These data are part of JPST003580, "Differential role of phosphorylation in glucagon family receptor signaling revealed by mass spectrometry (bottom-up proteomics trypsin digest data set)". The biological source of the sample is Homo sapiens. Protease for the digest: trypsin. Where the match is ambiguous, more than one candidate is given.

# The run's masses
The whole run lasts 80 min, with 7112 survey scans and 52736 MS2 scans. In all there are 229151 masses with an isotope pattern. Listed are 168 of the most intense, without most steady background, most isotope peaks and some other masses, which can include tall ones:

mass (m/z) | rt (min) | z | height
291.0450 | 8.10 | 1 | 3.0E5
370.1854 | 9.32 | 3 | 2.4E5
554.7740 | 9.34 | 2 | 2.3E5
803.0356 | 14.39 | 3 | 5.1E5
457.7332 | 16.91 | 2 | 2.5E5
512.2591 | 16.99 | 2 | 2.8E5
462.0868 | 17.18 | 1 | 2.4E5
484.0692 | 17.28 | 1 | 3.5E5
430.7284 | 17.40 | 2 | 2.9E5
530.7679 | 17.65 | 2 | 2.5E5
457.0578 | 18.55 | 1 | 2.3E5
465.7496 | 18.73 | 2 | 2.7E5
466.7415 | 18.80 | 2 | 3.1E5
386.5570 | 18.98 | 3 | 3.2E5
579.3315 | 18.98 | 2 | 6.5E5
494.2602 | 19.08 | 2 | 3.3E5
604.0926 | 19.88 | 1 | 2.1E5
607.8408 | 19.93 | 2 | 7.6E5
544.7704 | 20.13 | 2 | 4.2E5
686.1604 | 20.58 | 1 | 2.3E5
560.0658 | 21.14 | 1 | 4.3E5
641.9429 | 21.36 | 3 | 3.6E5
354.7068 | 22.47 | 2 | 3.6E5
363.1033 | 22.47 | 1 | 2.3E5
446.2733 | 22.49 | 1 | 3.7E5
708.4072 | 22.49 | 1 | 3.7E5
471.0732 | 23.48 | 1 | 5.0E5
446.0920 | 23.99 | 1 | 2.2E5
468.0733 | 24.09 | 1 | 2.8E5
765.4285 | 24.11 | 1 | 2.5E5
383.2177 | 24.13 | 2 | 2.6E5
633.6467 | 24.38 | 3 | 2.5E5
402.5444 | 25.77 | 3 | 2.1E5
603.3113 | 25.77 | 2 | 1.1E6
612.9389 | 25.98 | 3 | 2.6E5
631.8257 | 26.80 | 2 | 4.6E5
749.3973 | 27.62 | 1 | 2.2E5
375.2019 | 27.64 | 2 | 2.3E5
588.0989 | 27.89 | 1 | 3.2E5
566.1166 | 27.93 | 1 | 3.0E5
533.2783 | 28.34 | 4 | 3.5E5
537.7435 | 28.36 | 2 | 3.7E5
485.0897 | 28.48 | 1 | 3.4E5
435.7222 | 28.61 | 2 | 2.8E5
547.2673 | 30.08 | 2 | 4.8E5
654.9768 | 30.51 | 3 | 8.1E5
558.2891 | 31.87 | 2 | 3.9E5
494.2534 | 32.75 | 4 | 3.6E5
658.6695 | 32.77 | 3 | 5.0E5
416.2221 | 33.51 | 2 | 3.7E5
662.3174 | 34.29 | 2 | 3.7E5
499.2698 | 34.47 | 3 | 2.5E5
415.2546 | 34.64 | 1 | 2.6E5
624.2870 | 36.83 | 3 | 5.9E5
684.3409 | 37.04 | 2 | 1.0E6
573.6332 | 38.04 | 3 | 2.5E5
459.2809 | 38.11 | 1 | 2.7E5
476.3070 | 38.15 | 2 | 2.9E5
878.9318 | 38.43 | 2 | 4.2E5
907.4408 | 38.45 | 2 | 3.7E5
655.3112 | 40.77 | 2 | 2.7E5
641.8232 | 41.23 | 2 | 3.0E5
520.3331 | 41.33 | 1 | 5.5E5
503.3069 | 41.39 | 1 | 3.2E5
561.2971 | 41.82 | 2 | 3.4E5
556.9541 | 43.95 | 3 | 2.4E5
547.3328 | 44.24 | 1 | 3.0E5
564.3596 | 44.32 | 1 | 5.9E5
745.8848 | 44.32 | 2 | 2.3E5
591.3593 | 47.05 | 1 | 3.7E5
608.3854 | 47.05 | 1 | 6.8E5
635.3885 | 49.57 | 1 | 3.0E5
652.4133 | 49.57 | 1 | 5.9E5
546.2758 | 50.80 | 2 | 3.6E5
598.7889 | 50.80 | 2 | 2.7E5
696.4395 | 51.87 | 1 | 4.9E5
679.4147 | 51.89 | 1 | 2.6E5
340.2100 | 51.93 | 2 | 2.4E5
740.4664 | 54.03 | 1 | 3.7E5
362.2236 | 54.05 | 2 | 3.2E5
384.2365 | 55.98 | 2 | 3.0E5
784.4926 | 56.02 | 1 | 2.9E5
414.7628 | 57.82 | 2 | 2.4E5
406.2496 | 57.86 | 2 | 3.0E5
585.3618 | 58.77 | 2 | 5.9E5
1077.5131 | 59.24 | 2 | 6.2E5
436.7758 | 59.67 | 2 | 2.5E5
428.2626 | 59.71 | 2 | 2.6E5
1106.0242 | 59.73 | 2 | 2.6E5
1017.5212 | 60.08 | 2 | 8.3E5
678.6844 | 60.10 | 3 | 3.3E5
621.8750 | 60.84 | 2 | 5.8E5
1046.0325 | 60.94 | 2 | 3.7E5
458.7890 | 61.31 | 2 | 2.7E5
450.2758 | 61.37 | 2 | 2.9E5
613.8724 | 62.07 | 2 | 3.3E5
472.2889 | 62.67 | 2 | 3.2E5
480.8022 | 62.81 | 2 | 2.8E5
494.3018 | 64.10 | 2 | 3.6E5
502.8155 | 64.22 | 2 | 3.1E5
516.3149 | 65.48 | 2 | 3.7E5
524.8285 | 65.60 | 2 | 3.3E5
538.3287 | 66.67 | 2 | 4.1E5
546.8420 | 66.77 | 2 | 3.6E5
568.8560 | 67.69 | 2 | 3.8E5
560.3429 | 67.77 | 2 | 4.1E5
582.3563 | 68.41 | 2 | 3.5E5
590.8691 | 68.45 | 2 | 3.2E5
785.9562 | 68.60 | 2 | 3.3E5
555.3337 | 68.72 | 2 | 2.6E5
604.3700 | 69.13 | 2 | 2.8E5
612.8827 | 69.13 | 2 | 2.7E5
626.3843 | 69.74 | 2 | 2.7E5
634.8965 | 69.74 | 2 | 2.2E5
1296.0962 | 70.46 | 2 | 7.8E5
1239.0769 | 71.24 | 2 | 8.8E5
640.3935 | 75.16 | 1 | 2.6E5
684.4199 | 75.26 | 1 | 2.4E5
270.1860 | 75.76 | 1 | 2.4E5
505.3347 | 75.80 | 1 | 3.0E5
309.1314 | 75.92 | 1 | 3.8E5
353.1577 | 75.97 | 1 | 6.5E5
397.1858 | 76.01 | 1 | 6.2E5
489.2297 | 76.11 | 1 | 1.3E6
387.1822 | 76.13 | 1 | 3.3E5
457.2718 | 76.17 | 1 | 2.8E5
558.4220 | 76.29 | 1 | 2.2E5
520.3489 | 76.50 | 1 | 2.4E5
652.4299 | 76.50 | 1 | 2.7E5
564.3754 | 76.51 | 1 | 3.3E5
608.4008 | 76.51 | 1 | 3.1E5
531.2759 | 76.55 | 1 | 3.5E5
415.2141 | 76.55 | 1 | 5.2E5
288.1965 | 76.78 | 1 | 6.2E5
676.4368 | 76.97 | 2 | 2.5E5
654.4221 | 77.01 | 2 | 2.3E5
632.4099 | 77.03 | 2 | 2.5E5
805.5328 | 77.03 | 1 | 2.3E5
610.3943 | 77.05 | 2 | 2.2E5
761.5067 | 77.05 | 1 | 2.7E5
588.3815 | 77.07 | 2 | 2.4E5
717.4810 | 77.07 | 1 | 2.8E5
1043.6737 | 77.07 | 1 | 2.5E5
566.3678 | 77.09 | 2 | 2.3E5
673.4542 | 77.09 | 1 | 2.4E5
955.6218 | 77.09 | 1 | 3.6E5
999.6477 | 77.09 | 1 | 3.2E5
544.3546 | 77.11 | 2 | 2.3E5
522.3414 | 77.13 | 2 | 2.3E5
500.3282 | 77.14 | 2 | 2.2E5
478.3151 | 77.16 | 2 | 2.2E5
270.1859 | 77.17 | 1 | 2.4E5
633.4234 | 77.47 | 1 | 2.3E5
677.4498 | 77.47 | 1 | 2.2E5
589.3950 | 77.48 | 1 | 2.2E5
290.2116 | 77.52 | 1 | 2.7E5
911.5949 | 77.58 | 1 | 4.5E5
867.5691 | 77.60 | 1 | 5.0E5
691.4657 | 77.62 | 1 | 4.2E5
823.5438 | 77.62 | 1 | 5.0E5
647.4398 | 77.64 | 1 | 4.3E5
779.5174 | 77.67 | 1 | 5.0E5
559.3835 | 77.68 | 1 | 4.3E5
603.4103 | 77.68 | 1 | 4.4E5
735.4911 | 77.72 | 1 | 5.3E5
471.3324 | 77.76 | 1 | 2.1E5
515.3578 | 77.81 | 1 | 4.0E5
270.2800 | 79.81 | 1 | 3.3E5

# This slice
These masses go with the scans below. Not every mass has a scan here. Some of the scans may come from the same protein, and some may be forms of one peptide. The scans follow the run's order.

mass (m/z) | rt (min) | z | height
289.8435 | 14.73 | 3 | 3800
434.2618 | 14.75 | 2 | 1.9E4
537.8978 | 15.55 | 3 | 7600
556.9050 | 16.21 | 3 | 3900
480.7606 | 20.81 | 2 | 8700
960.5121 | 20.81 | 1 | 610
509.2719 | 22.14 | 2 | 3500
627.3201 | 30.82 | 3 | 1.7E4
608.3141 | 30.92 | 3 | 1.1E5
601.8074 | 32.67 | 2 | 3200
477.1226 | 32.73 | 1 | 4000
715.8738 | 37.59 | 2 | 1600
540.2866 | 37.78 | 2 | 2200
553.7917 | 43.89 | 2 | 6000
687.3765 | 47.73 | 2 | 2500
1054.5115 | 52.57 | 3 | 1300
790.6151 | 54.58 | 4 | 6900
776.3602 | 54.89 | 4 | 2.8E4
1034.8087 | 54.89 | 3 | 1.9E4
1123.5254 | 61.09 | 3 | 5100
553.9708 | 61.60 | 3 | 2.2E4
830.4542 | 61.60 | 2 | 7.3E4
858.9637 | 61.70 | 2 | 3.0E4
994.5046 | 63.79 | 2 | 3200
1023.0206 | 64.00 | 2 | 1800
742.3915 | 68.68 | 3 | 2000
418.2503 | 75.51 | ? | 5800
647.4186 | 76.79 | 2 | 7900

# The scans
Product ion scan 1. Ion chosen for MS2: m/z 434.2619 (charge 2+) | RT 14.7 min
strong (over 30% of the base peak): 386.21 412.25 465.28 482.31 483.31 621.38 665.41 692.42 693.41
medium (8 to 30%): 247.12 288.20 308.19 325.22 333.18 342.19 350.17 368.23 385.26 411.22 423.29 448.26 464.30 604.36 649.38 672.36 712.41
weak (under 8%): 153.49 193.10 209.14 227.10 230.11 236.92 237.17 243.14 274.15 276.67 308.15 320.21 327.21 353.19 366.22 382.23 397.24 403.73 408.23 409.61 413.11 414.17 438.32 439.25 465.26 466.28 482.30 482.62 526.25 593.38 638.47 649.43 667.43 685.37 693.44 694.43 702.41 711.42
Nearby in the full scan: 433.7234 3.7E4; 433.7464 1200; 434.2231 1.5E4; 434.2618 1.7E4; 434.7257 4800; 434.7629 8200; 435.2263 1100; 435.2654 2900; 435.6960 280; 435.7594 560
Sequence: QPRTPIR
Certainty: very likely, 90%
Peak identities:
ion	m/z
a6	665.41
b6	693.41
y3	385.26
y2	288.20
y3-NH3	368.23
b4-H2O	465.26
b3	382.23

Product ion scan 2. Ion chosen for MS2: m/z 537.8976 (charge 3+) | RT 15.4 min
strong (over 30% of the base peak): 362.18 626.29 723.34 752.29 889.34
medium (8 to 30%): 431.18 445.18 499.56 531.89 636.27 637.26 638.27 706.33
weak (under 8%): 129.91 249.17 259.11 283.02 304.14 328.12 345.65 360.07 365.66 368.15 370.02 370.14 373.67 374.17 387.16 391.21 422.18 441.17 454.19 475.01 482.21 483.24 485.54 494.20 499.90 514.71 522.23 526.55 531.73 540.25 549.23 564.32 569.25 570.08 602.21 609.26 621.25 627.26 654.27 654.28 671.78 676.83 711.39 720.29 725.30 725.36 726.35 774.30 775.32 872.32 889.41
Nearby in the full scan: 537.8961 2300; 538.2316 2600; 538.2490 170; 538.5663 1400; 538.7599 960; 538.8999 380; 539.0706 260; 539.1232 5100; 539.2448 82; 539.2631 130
Sequence: DRDYSDHPSGGSYR
Certainty: very likely, 90%
Peak identities:
ion	m/z
y7	723.34
b6	752.29
y6	626.29
y7++	362.18
b7	889.34
p-H2O+++	531.89
b7++	445.18
b5	637.26
y13+++	499.56
b3	387.16
b3-NH3	370.14
y6-NH3	609.26
b7-NH3	872.32
y10++	531.73
y5-NH3	522.23
int. PSGGSY	549.23

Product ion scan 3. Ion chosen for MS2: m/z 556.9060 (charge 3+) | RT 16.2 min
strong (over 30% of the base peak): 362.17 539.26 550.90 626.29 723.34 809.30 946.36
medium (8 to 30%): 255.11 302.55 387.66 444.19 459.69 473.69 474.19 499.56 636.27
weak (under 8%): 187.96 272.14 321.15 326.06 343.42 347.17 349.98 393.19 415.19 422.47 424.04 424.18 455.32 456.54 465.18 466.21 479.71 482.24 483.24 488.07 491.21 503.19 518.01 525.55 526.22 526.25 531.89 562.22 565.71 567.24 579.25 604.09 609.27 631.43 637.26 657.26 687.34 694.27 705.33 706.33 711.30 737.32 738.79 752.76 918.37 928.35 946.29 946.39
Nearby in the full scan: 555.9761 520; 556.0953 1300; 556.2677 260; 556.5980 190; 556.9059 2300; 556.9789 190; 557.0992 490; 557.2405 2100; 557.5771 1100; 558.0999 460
Sequence: [Carbamidomethyl]-DRDYSDHPSGGSYR
Certainty: long shot, 30%
Other possibilities: DRD[Carbamidomethyl]YSDHPSGGSYR, long shot, 25%; DRDYSD[Carbamidomethyl]HPSGGSYR, long shot, 15%; something else, long shot, 30%
Too few site-determining ions to place the modification firmly.
Peak identities, taking the likeliest candidate:
ion	m/z
y7	723.34
b6	809.30
y6	626.29
p-H2O+++	550.90
y7++	362.17
b7	946.36
y5	539.26
b7++	473.69
y13+++	499.56
b3	444.19
y7-H2O	705.33
y2-NH3	321.15
y9-NH3++	479.71
b5	694.27
b7-H2O	928.35
b13-H2O++	738.79
y6-NH3	609.27
y4	482.24
a7	918.37
y7-NH3	706.33
b12-H2O++	657.26
int. YSDH	503.19

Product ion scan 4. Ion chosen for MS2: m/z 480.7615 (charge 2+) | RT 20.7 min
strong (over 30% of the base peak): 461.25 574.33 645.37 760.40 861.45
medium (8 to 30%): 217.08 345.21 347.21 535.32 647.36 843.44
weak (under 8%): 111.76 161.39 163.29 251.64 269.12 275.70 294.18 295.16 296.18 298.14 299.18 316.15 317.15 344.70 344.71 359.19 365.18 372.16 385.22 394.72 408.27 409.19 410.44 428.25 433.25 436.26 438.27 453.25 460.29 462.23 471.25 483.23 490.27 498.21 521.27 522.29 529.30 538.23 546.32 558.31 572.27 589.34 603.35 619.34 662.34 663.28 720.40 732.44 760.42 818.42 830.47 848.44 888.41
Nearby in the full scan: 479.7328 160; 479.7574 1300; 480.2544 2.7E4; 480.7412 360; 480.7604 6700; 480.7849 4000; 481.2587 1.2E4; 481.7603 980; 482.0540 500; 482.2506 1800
Sequence: VTDALNATR
Certainty: near certain, 99%
Peak identities:
ion	m/z
y7	760.40
y6	645.37
y8	861.45
y4	461.25
y5	574.33
y3	347.21
y8-H2O	843.44
int. TD	217.08
b3-H2O	298.14

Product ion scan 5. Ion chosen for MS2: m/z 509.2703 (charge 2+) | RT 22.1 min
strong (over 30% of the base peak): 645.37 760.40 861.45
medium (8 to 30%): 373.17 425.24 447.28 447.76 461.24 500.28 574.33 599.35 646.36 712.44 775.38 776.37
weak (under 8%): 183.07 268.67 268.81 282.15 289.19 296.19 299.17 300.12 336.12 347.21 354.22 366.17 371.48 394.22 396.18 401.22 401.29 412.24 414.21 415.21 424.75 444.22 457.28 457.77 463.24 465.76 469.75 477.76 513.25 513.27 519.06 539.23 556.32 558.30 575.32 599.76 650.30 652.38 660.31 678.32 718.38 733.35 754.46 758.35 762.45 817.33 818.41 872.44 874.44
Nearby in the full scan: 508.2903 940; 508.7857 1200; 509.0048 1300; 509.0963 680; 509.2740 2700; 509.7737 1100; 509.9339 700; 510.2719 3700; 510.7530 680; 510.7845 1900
Against scan 4, the neutral mass is about 57.02 Da heavier. The peaks in common include that scan's y3, y5, y6, y7 and y8.
Sequence: [Carbamidomethyl]-VTDALNATR
Certainty: very likely, 90%
Peak identities:
ion	m/z
y7	760.40
y8	861.45
y6	645.37
y5	574.33
b3	373.17
y4-NH3	444.22
y5-H2O	556.32
y3	347.21

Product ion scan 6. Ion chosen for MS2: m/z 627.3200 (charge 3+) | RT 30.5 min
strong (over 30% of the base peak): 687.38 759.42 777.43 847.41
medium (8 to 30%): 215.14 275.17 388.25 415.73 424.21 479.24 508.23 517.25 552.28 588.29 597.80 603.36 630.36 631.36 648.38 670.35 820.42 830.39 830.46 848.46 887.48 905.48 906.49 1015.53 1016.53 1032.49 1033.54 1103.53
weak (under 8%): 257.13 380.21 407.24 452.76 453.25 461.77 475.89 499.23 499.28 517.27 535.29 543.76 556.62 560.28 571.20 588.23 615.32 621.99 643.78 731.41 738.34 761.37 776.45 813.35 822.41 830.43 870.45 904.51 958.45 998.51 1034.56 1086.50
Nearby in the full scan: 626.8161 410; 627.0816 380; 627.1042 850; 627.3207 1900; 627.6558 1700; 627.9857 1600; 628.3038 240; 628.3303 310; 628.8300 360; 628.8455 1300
Sequence: EIVH[Carbamidomethyl]IQAGQC[Carbamidomethyl]GNQIGAK
Certainty: long shot, 30%
Other possibilities: EIVH[Carbamidomethyl]LQAGQC[Carbamidomethyl]GNQIGAK, long shot, 30%; [Carbamidomethyl]-EIVHIQAGQC[Carbamidomethyl]GNQIGAK, long shot, 10%; E[Carbamidomethyl]IVHIQAGQC[Carbamidomethyl]GNQIGAK, long shot, 5%; something else, long shot, 25%
Peak identities, taking the likeliest candidate:
ion	m/z
y8	847.41
y7	687.38
b6-H2O	759.42
b6	777.43
y8++	424.21
b7-H2O	830.46
b5-H2O	631.36
b7-H2O++	415.73
b9	1033.54
b7	848.46
y3	275.17
y6	630.36
y10-NH3++	508.23
b9-NH3	1016.53
b8	905.48
y7-NH3	670.35
b8-H2O	887.48
y11++	552.28
b9-H2O	1015.53
y4	388.25
a2	215.14
y11	1103.53
y10	1032.49
b10-H2O++	588.29
y8-NH3	830.39
b6-H2O++	380.21
y5-NH3	499.28
y11-NH3++	543.76
int. IVH[Carbamidomethyl]	407.24
b8++	453.25
int. QAG	257.13
b9++	517.27
y14-NH3++	761.37
b13-NH3++	738.34
y9-NH3	958.45
y11-NH3	1086.50

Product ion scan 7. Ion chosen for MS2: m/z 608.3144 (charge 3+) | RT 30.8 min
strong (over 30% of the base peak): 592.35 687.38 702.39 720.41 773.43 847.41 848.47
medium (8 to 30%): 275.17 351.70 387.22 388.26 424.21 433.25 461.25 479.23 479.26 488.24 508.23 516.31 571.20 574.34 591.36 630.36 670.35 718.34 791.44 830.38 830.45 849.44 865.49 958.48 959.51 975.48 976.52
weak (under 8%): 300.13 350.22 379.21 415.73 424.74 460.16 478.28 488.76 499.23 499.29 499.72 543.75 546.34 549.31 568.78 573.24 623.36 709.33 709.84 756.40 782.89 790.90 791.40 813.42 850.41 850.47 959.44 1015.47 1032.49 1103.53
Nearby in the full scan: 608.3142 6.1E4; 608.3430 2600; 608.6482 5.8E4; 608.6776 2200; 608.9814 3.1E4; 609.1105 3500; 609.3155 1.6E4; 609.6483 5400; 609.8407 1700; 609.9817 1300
Sequence: EIVHIQAGQC[Carbamidomethyl]GNQIGAK
Certainty: toss-up, 50%
Other possibilities: EIVHLQAGQC[Carbamidomethyl]GNQIGAK, toss-up, 50%
The sequence fits with Ile and with Leu.
Peak identities, taking the likeliest candidate:
ion	m/z
y7	687.38
y8	847.41
b6-H2O	702.39
b6	720.41
b8	848.47
b7-H2O	773.43
b5	592.35
b9	976.52
y3	275.17
y5	516.31
b7	791.44
y6	630.36
b5-H2O	574.34
y4	388.26
y8++	424.21
b4	479.26
b8-H2O	830.45
b4-H2O	461.25
y10-NH3++	508.23
y8-NH3	830.38
y7-NH3	670.35
y9++	488.24
b7-H2O++	387.22
y9	975.48
b6-H2O++	351.70
b13++	718.34
b9-NH3	959.51
int. QC[Carbamidomethyl]GN	460.16
b8-H2O++	415.73
int. IVH	350.22
int. HIQ	379.21
int. VHIQ	478.28
y11-NH3++	543.75
y10	1032.49
y11	1103.53
y15++ M+1	791.40
b9++	488.76
b10++	568.78
y10-NH3	1015.47
y15++	790.90
y5-NH3	499.29
int. GNQ	300.13
b13-NH3++	709.84
b13-H2O++	709.33

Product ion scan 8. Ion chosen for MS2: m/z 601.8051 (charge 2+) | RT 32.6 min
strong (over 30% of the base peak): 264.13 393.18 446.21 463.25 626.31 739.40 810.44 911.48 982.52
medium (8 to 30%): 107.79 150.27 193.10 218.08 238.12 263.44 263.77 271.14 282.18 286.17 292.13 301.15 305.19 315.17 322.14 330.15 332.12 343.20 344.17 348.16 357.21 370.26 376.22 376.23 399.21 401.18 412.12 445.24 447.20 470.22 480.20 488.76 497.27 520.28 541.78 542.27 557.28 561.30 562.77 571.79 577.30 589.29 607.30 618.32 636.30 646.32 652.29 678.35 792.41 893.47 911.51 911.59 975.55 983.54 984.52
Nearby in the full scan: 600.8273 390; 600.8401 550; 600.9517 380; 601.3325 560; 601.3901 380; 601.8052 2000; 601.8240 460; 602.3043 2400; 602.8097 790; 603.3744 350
Sequence: [Carbamidomethyl]-YATALYSAASK
Certainty: likely, 75%
Other possibilities: something else, long shot, 25%
Peak identities:
ion	m/z
y9	911.48
y10	982.52
y7	739.40
a2	264.13
y8	810.44
b3	393.18
b4-H2O	446.21
y6	626.31
y5	463.25
int. ATAL	357.21
y5-H2O	445.24
b2	292.13
int. TAL	286.17
y9-H2O	893.47
a1	193.10
y4	376.22
y3	305.19
int. YSA	322.14
y8-H2O	792.41
b5	577.30

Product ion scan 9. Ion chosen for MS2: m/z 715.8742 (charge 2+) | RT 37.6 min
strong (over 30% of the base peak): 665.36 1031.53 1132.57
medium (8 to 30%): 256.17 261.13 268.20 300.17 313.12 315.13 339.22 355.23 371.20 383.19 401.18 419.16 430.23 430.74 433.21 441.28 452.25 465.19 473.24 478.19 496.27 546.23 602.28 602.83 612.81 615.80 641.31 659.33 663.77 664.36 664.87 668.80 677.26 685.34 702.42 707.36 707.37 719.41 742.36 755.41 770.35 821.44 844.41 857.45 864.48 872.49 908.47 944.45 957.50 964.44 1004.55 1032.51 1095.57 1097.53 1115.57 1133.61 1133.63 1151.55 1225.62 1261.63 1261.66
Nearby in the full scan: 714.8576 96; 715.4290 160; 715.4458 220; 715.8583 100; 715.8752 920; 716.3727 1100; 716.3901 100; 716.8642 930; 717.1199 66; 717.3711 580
Sequence: [Carbamidomethyl]-LQTSDELLTEPK
Certainty: toss-up, 40%
Other possibilities: something else, toss-up, 60%
Peak identities:
ion	m/z
y10	1132.57
y9	1031.53
p-NH3++	707.36
b7	844.41
b5	602.28
b8	957.50

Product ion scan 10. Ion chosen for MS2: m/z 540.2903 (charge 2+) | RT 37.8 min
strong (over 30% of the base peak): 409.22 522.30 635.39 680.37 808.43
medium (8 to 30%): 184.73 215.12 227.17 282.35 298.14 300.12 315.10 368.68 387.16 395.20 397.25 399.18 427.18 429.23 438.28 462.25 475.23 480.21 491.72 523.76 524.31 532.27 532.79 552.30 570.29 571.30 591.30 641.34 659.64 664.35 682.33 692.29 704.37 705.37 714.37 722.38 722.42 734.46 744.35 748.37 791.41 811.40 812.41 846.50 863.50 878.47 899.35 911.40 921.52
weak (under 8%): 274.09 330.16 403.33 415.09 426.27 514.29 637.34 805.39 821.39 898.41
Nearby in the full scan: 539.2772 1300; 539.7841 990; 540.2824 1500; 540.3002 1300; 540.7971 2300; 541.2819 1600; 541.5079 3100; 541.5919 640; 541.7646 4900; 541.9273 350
Sequence: ESEVLIYAR
Certainty: near certain, 99%
Peak identities:
ion	m/z
y4	522.30
y5	635.39
y3	409.22
y6	734.46
y7	863.50
b4-H2O	427.18

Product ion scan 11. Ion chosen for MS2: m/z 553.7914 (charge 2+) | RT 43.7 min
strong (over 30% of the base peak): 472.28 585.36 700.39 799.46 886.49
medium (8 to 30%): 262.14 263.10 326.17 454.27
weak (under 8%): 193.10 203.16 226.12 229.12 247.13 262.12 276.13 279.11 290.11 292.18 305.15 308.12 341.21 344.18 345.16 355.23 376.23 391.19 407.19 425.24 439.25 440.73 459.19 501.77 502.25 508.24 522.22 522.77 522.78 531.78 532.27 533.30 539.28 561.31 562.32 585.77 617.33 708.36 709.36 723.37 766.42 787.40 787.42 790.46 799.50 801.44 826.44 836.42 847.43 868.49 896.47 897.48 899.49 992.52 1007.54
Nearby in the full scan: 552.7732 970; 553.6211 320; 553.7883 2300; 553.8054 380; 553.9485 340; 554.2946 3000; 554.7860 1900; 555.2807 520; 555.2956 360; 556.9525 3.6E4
Sequence: [Carbamidomethyl]-YSVDIPLDK
Certainty: very likely, 85%
Other possibilities: something else, long shot, 15%
Peak identities:
ion	m/z
y4	472.28
y7	799.46
y5	585.36
y6	700.39
y8	886.49
y2	262.14
y4-H2O	454.27
b2	308.12
b2-H2O	290.11
b4	522.22
int. VDIP	425.24
int. DIPL	439.25
a1	193.10
y8-H2O	868.49
b3	407.19

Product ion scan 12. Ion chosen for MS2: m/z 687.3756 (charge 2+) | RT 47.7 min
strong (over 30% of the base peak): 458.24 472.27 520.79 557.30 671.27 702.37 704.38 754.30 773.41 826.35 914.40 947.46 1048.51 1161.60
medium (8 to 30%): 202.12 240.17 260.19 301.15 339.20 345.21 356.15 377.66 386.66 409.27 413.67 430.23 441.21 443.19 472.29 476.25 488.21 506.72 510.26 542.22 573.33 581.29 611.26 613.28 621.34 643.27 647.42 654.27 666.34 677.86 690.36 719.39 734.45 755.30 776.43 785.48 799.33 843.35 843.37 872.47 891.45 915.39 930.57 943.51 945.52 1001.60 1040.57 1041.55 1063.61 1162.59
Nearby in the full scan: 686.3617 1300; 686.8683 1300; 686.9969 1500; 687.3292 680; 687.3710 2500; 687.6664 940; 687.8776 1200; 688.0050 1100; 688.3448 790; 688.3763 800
Sequence: VIITGDAFVPGER
Certainty: near certain, 99%
Peak identities:
ion	m/z
y10	1048.51
y9	947.46
y4	458.24
y6	704.38
y5	557.30
y11	1161.60
y11++	581.29
y4-NH3	441.21

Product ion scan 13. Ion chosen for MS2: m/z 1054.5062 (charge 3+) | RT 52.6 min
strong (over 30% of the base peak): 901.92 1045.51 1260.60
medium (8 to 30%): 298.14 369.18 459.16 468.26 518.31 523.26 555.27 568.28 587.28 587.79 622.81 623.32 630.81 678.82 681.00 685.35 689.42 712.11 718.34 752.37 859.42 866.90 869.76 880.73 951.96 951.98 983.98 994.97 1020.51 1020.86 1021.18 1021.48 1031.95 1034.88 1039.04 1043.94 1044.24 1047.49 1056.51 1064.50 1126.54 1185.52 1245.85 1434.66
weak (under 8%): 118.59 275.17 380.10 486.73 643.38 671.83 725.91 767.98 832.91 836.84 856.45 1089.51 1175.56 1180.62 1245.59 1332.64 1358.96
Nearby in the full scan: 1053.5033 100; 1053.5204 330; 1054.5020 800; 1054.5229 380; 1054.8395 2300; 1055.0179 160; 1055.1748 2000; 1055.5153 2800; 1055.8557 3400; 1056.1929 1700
Sequence: TPQPGSPSPNTPC[Carbamidomethyl]LPEAAVSQPGSAVASDWR
Certainty: toss-up, 60%
Other possibilities: something else, toss-up, 40%
Peak identities:
ion	m/z
y10	1045.51
y12	1260.60
b11	1064.50
b14	1434.66
b8	752.37
y10++	523.26
int. SPSP	369.18
y12++	630.81
int. PEA	298.14
b11-NH3	1047.49
y11++	587.28
b6	568.28
y13-NH3++	671.83
y26-NH3++	1332.64

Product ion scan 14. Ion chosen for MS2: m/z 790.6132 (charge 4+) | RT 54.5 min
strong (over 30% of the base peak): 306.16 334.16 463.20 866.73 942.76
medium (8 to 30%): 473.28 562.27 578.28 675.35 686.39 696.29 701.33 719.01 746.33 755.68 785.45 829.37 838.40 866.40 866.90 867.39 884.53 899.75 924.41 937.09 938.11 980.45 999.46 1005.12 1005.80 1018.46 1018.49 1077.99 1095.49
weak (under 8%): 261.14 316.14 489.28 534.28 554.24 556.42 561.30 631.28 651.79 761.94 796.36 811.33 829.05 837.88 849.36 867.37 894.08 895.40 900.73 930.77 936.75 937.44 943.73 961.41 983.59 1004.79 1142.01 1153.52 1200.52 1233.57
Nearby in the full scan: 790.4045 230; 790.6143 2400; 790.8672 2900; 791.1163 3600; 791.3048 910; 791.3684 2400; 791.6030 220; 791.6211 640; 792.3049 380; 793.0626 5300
Sequence: FWEVISDEH[Carbamidomethyl]GIDPTGTYHGDSDLQLDR
Certainty: long shot, 25%
Other possibilities: FWEVISDE[Carbamidomethyl]HGIDPTGTYHGDSDLQLDR, long shot, 5%; something else, likely, 70%
Too few site-determining ions to place the modification firmly.
Peak identities, taking the likeliest candidate:
ion	m/z
y25+++	942.76
a2	306.16
b3	463.20
b2	334.16
y23+++	866.73
y15-NH3++	829.37
y24+++	899.75
y26+++ M+1	1005.12
y10++	578.28
y12-H2O++	701.33
y9	1018.49
b5	675.35
y18++	980.45
b4	562.27
y26+++	1004.79
b9	1200.52
y15++	837.88
y20++	1142.01
y16++	895.40

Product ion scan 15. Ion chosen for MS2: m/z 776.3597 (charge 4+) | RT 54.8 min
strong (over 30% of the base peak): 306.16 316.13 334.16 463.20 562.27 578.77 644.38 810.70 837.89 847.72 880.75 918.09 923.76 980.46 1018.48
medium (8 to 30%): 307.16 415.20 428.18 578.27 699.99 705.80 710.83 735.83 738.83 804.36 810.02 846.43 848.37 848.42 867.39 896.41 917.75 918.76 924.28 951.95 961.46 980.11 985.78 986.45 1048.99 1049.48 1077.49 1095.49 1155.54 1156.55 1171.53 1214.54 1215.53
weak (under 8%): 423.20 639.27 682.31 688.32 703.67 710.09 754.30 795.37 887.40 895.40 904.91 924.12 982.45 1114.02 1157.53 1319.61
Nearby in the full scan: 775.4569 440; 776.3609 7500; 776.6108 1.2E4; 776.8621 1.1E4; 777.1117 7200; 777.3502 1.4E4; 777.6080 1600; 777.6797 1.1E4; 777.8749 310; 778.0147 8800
Sequence: FWEVISDEHGIDPTGTYHGDSDLQLDR
Certainty: near certain, 99%
Peak identities:
ion	m/z
b2	334.16
a2	306.16
y25+++	923.76
b3	463.20
y9	1018.48
y18++	980.46
b4	562.27
y23+++	847.72
y15++	837.89
int. WE	316.13
y24+++	880.75
y5	644.38
y10++ M+1	578.77
y19++ M+1	1049.48
y10++	578.27
int. WEV	415.20
y19++	1048.99
y7	846.43
y8	961.46
y22+++	810.02
y22++	1214.54
y26+++	985.78
y10 M+1	1156.55
y17++	951.95
y10	1155.54
y13++	738.83
int. HGID	423.20
y16++	895.40

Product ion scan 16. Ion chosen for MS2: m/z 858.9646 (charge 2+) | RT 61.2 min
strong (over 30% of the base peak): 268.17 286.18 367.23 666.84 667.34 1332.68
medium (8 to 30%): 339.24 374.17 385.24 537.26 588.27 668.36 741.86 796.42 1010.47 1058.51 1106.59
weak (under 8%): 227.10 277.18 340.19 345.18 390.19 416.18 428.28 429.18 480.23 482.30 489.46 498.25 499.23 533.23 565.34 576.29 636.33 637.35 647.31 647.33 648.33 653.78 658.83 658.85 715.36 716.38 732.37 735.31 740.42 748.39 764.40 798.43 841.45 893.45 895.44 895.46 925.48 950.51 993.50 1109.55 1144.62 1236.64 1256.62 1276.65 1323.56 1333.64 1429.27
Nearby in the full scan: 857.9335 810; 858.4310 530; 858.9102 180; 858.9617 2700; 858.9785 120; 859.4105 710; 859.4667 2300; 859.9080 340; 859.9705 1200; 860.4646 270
Sequence: ALTVPELTQQVFD[Carbamidomethyl]AK
Certainty: likely, 70%
Other possibilities: something else, long shot, 30%
Peak identities:
ion	m/z
y11	1332.68
y11++ M+1	667.34
b3	286.18
y11++	666.84
b3-H2O	268.17
b4-H2O	367.23
b4	385.24
y9	1106.59
y4	537.26
y12++	716.38
y8	993.50
y6	764.40
y3	390.19
int. PE	227.10
b5	482.30
y5	636.33
int. PEL	340.19

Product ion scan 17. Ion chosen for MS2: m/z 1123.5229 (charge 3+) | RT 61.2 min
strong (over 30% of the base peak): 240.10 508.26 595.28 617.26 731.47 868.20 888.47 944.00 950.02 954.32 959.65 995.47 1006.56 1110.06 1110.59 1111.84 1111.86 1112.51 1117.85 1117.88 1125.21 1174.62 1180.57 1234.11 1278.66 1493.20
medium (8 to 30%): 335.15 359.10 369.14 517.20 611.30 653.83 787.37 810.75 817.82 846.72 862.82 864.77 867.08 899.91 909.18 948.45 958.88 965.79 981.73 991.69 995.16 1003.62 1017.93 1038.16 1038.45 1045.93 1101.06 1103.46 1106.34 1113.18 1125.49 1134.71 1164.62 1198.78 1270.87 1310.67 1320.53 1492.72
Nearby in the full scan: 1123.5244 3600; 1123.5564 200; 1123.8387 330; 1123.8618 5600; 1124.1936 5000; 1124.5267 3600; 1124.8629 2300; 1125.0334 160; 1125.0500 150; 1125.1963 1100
Sequence: [Carbamidomethyl]-EAESC[Carbamidomethyl]DC[Carbamidomethyl]LQGFQLTHSLGGGTGSGMGTLLISK
Certainty: long shot, 15%
Other possibilities: [Carbamidomethyl]-EAESC[Carbamidomethyl]DC[Carbamidomethyl]LQGFQLTHSLGGGTGSGMGTLLLSK, long shot, 15%; E[Carbamidomethyl]AESC[Carbamidomethyl]DC[Carbamidomethyl]LQGFQLTHSLGGGTGSGMGTLLISK, long shot, 5%; something else, likely, 65%
Peak identities, taking the likeliest candidate:
ion	m/z
y20++	944.00
y23++	1110.06
p-NH3+++	1117.85
b2-H2O	240.10
y14	1278.66
y10	1006.56
y7	731.47
y26++	1310.67
b18++	1045.93
y23-H2O++	1101.06
y12	1164.62
b3-H2O	369.14

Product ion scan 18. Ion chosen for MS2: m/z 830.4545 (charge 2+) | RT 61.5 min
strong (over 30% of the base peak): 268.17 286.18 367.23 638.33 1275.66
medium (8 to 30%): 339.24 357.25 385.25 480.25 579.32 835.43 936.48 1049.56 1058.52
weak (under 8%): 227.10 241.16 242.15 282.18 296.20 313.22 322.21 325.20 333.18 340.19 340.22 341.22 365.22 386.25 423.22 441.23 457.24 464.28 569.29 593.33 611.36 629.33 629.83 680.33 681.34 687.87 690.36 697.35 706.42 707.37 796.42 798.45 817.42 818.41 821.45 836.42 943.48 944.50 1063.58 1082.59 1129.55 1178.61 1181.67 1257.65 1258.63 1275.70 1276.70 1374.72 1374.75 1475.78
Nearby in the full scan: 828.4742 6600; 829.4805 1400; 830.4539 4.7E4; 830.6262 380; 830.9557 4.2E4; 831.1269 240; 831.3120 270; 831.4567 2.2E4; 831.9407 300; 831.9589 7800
Sequence: ALTVPELTQQVFDAK
Certainty: near certain, 99%
Peak identities:
ion	m/z
y11	1275.66
y11++	638.33
b4-H2O	367.23
b3-H2O	268.17
b3	286.18
y4	480.25
y8	936.48
y9	1049.56
a4	357.25
b4	385.25
y7	835.43
y5	579.32
y12++	687.87
y6	707.37
y10	1178.61
int. PELTQQ	697.35
int. PEL	340.19
y11-H2O++ M+1	629.83
y11-H2O++	629.33
y7-NH3	818.41
y13	1475.78
y11-H2O	1257.65
y11-NH3	1258.63
b7-H2O	706.42
int. PELTQ	569.29
int. PE	227.10
int. PELT	441.23
y3	333.18
int. TQQV	457.24
b10-H2O	1063.58
p-H2O++	821.45
y7-H2O	817.42
b6-H2O	593.33

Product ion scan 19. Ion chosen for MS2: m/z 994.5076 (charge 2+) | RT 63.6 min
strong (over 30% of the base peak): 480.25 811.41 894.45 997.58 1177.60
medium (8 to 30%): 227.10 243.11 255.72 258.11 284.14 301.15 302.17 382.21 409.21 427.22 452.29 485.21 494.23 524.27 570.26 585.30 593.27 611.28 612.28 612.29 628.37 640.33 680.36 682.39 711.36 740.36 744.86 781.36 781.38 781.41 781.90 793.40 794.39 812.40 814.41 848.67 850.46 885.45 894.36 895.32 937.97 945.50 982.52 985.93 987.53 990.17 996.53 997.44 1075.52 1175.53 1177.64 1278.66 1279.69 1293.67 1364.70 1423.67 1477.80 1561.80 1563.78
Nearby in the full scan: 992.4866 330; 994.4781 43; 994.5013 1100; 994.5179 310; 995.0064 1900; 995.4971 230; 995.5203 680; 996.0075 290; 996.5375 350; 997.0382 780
Sequence: LSPEPWTPETGLVTDAFK
Certainty: near certain, 99%
Peak identities:
ion	m/z
y16++	894.45
y11	1177.60
y4	480.25
b7	811.41
y17++	937.97
int. PE	227.10
y12	1278.66
b5	524.27
y14++	781.41
y14	1561.80
y16-H2O++	885.45
b4	427.22
int. PEPWT	611.28
b7-H2O	793.40
b4-H2O	409.21
y6	680.36
y8	850.46

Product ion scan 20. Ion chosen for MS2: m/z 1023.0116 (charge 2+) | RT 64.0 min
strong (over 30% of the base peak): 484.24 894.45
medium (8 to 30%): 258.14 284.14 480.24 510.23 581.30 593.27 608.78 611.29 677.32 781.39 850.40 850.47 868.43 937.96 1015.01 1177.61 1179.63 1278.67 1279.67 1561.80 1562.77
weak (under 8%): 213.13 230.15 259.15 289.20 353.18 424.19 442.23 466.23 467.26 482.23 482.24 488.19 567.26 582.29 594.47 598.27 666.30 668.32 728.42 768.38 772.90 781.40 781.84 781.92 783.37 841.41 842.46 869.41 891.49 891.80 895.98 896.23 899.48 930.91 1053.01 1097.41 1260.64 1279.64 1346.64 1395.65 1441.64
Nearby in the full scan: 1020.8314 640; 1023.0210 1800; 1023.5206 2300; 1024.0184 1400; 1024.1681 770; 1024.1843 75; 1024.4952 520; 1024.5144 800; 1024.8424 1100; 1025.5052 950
Sequence: [Carbamidomethyl]-LSPEPWTPETGLVTDAFK
Certainty: toss-up, 40%
Other possibilities: something else, toss-up, 60%
Peak identities:
ion	m/z
y16++	894.45
b4	484.24
y11	1177.61
y14	1561.80
b7	868.43
int. PEPWT	611.29
y17++	937.96
b2	258.14
b7-H2O	850.40
y12 M+1	1279.67
b5	581.30
y8	850.47
y4	480.24
y12	1278.67
b4-H2O	466.23
y14-NH3++	772.90
y9-H2O++	467.26
y14++	781.40
a2	230.15
y12-H2O	1260.64

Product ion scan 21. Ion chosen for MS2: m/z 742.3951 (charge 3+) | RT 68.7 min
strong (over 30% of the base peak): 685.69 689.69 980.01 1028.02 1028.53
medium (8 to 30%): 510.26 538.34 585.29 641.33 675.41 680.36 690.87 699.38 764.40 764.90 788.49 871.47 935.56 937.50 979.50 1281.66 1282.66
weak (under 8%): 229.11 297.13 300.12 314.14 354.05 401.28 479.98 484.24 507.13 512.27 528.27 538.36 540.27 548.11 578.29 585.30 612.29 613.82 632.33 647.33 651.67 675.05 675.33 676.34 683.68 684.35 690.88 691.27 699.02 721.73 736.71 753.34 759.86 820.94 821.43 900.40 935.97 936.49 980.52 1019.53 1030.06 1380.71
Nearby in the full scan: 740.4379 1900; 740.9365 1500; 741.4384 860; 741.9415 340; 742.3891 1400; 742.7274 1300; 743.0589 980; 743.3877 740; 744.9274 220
Sequence: [Carbamidomethyl]-LPSETIFVGC[Carbamidomethyl]EFLHHLLR
Certainty: very likely, 85%
Other possibilities: something else, long shot, 15%
Peak identities:
ion	m/z
y17++ M+1	1028.53
y17++	1028.02
y16++ M+1	980.01
y17+++	685.69
y14++	871.47
y12++ M+1	764.90
y16++	979.50
y5	675.41
y4	538.34
y10++	641.33
y11++	690.87
b6-H2O	680.36
y12++	764.40
b5	585.29
y10 M+1	1282.66
y6	788.49
y7	935.56
y10	1281.66
p-NH3+++	736.71
y13++	820.94
y10-H2O++	632.33
y3	401.28
int. PSE	314.14
y17-NH3++	1019.53
b4	484.24
int. PSETIF	675.33
y11	1380.71
int. PSETI	528.27

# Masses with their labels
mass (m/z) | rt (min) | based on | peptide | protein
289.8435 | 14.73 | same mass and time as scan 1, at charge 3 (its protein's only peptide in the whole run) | QPRTPIR | PDE4A (rests on one peptide)
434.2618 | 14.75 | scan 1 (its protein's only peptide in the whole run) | QPRTPIR | PDE4A (rests on one peptide)
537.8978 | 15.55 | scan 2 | DRDYSDHPSGGSYR | RBMX (or a close relative)
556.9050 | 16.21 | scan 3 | [Carbamidomethyl]-DRDYSDHPSGGSYR (only a guess) | RBMX (or a close relative), if the peptide is right
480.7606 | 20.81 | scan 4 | VTDALNATR | HSPD1
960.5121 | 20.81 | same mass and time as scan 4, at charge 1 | VTDALNATR | HSPD1
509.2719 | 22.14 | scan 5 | [Carbamidomethyl]-VTDALNATR | HSPD1
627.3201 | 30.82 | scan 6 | EIVH[Carbamidomethyl]IQAGQC[Carbamidomethyl]GNQIGAK (only a guess) | TUBB (or a close relative), if the peptide is right
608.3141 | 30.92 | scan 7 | EIVHIQAGQC[Carbamidomethyl]GNQIGAK (I or L uncertain) | TUBB (or a close relative)
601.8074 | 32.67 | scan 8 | [Carbamidomethyl]-YATALYSAASK (uncertain) | ATP5PO, if the peptide is right
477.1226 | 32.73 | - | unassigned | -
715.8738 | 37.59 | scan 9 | [Carbamidomethyl]-LQTSDELLTEPK (only a guess) | RINT1, if the peptide is right
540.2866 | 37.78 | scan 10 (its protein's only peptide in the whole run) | ESEVLIYAR | PIGX (rests on one peptide)
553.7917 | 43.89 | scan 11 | [Carbamidomethyl]-YSVDIPLDK | RPL27
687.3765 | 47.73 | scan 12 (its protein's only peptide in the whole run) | VIITGDAFVPGER | LCLAT1 (rests on one peptide)
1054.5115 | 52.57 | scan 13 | TPQPGSPSPNTPC[Carbamidomethyl]LPEAAVSQPGSAVASDWR (uncertain) | TELO2, if the peptide is right
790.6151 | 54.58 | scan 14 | FWEVISDEH[Carbamidomethyl]GIDPTGTYHGDSDLQLDR (only a guess) | TUBB, if the peptide is right
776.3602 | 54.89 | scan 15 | FWEVISDEHGIDPTGTYHGDSDLQLDR | TUBB
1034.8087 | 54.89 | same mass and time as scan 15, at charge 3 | FWEVISDEHGIDPTGTYHGDSDLQLDR | TUBB
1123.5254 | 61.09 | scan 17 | [Carbamidomethyl]-EAESC[Carbamidomethyl]DC[Carbamidomethyl]LQGFQLTHSLGGGTGSGMGTLLISK (only a guess) | TUBB (or a close relative), if the peptide is right
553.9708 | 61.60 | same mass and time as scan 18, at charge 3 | ALTVPELTQQVFDAK | TUBB
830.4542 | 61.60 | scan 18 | ALTVPELTQQVFDAK | TUBB
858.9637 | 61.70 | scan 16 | ALTVPELTQQVFD[Carbamidomethyl]AK (uncertain) | TUBB, if the peptide is right
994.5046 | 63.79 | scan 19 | LSPEPWTPETGLVTDAFK | ACSL3 (or a close relative)
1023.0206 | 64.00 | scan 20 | [Carbamidomethyl]-LSPEPWTPETGLVTDAFK (only a guess) | ACSL3 (or a close relative), if the peptide is right
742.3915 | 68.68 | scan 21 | [Carbamidomethyl]-LPSETIFVGC[Carbamidomethyl]EFLHHLLR | GEMIN4
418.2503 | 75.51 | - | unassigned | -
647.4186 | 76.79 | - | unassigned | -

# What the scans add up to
- Scans 7, 15 and 18: 3 peptides of Tubulin beta chain (TUBB, P07437). These scans cover residues 3-46 and 283-297 of its 444 residues. 1 of the peptides could also come from a close relative. Scans 6, 14, 16 and 17 may belong here too.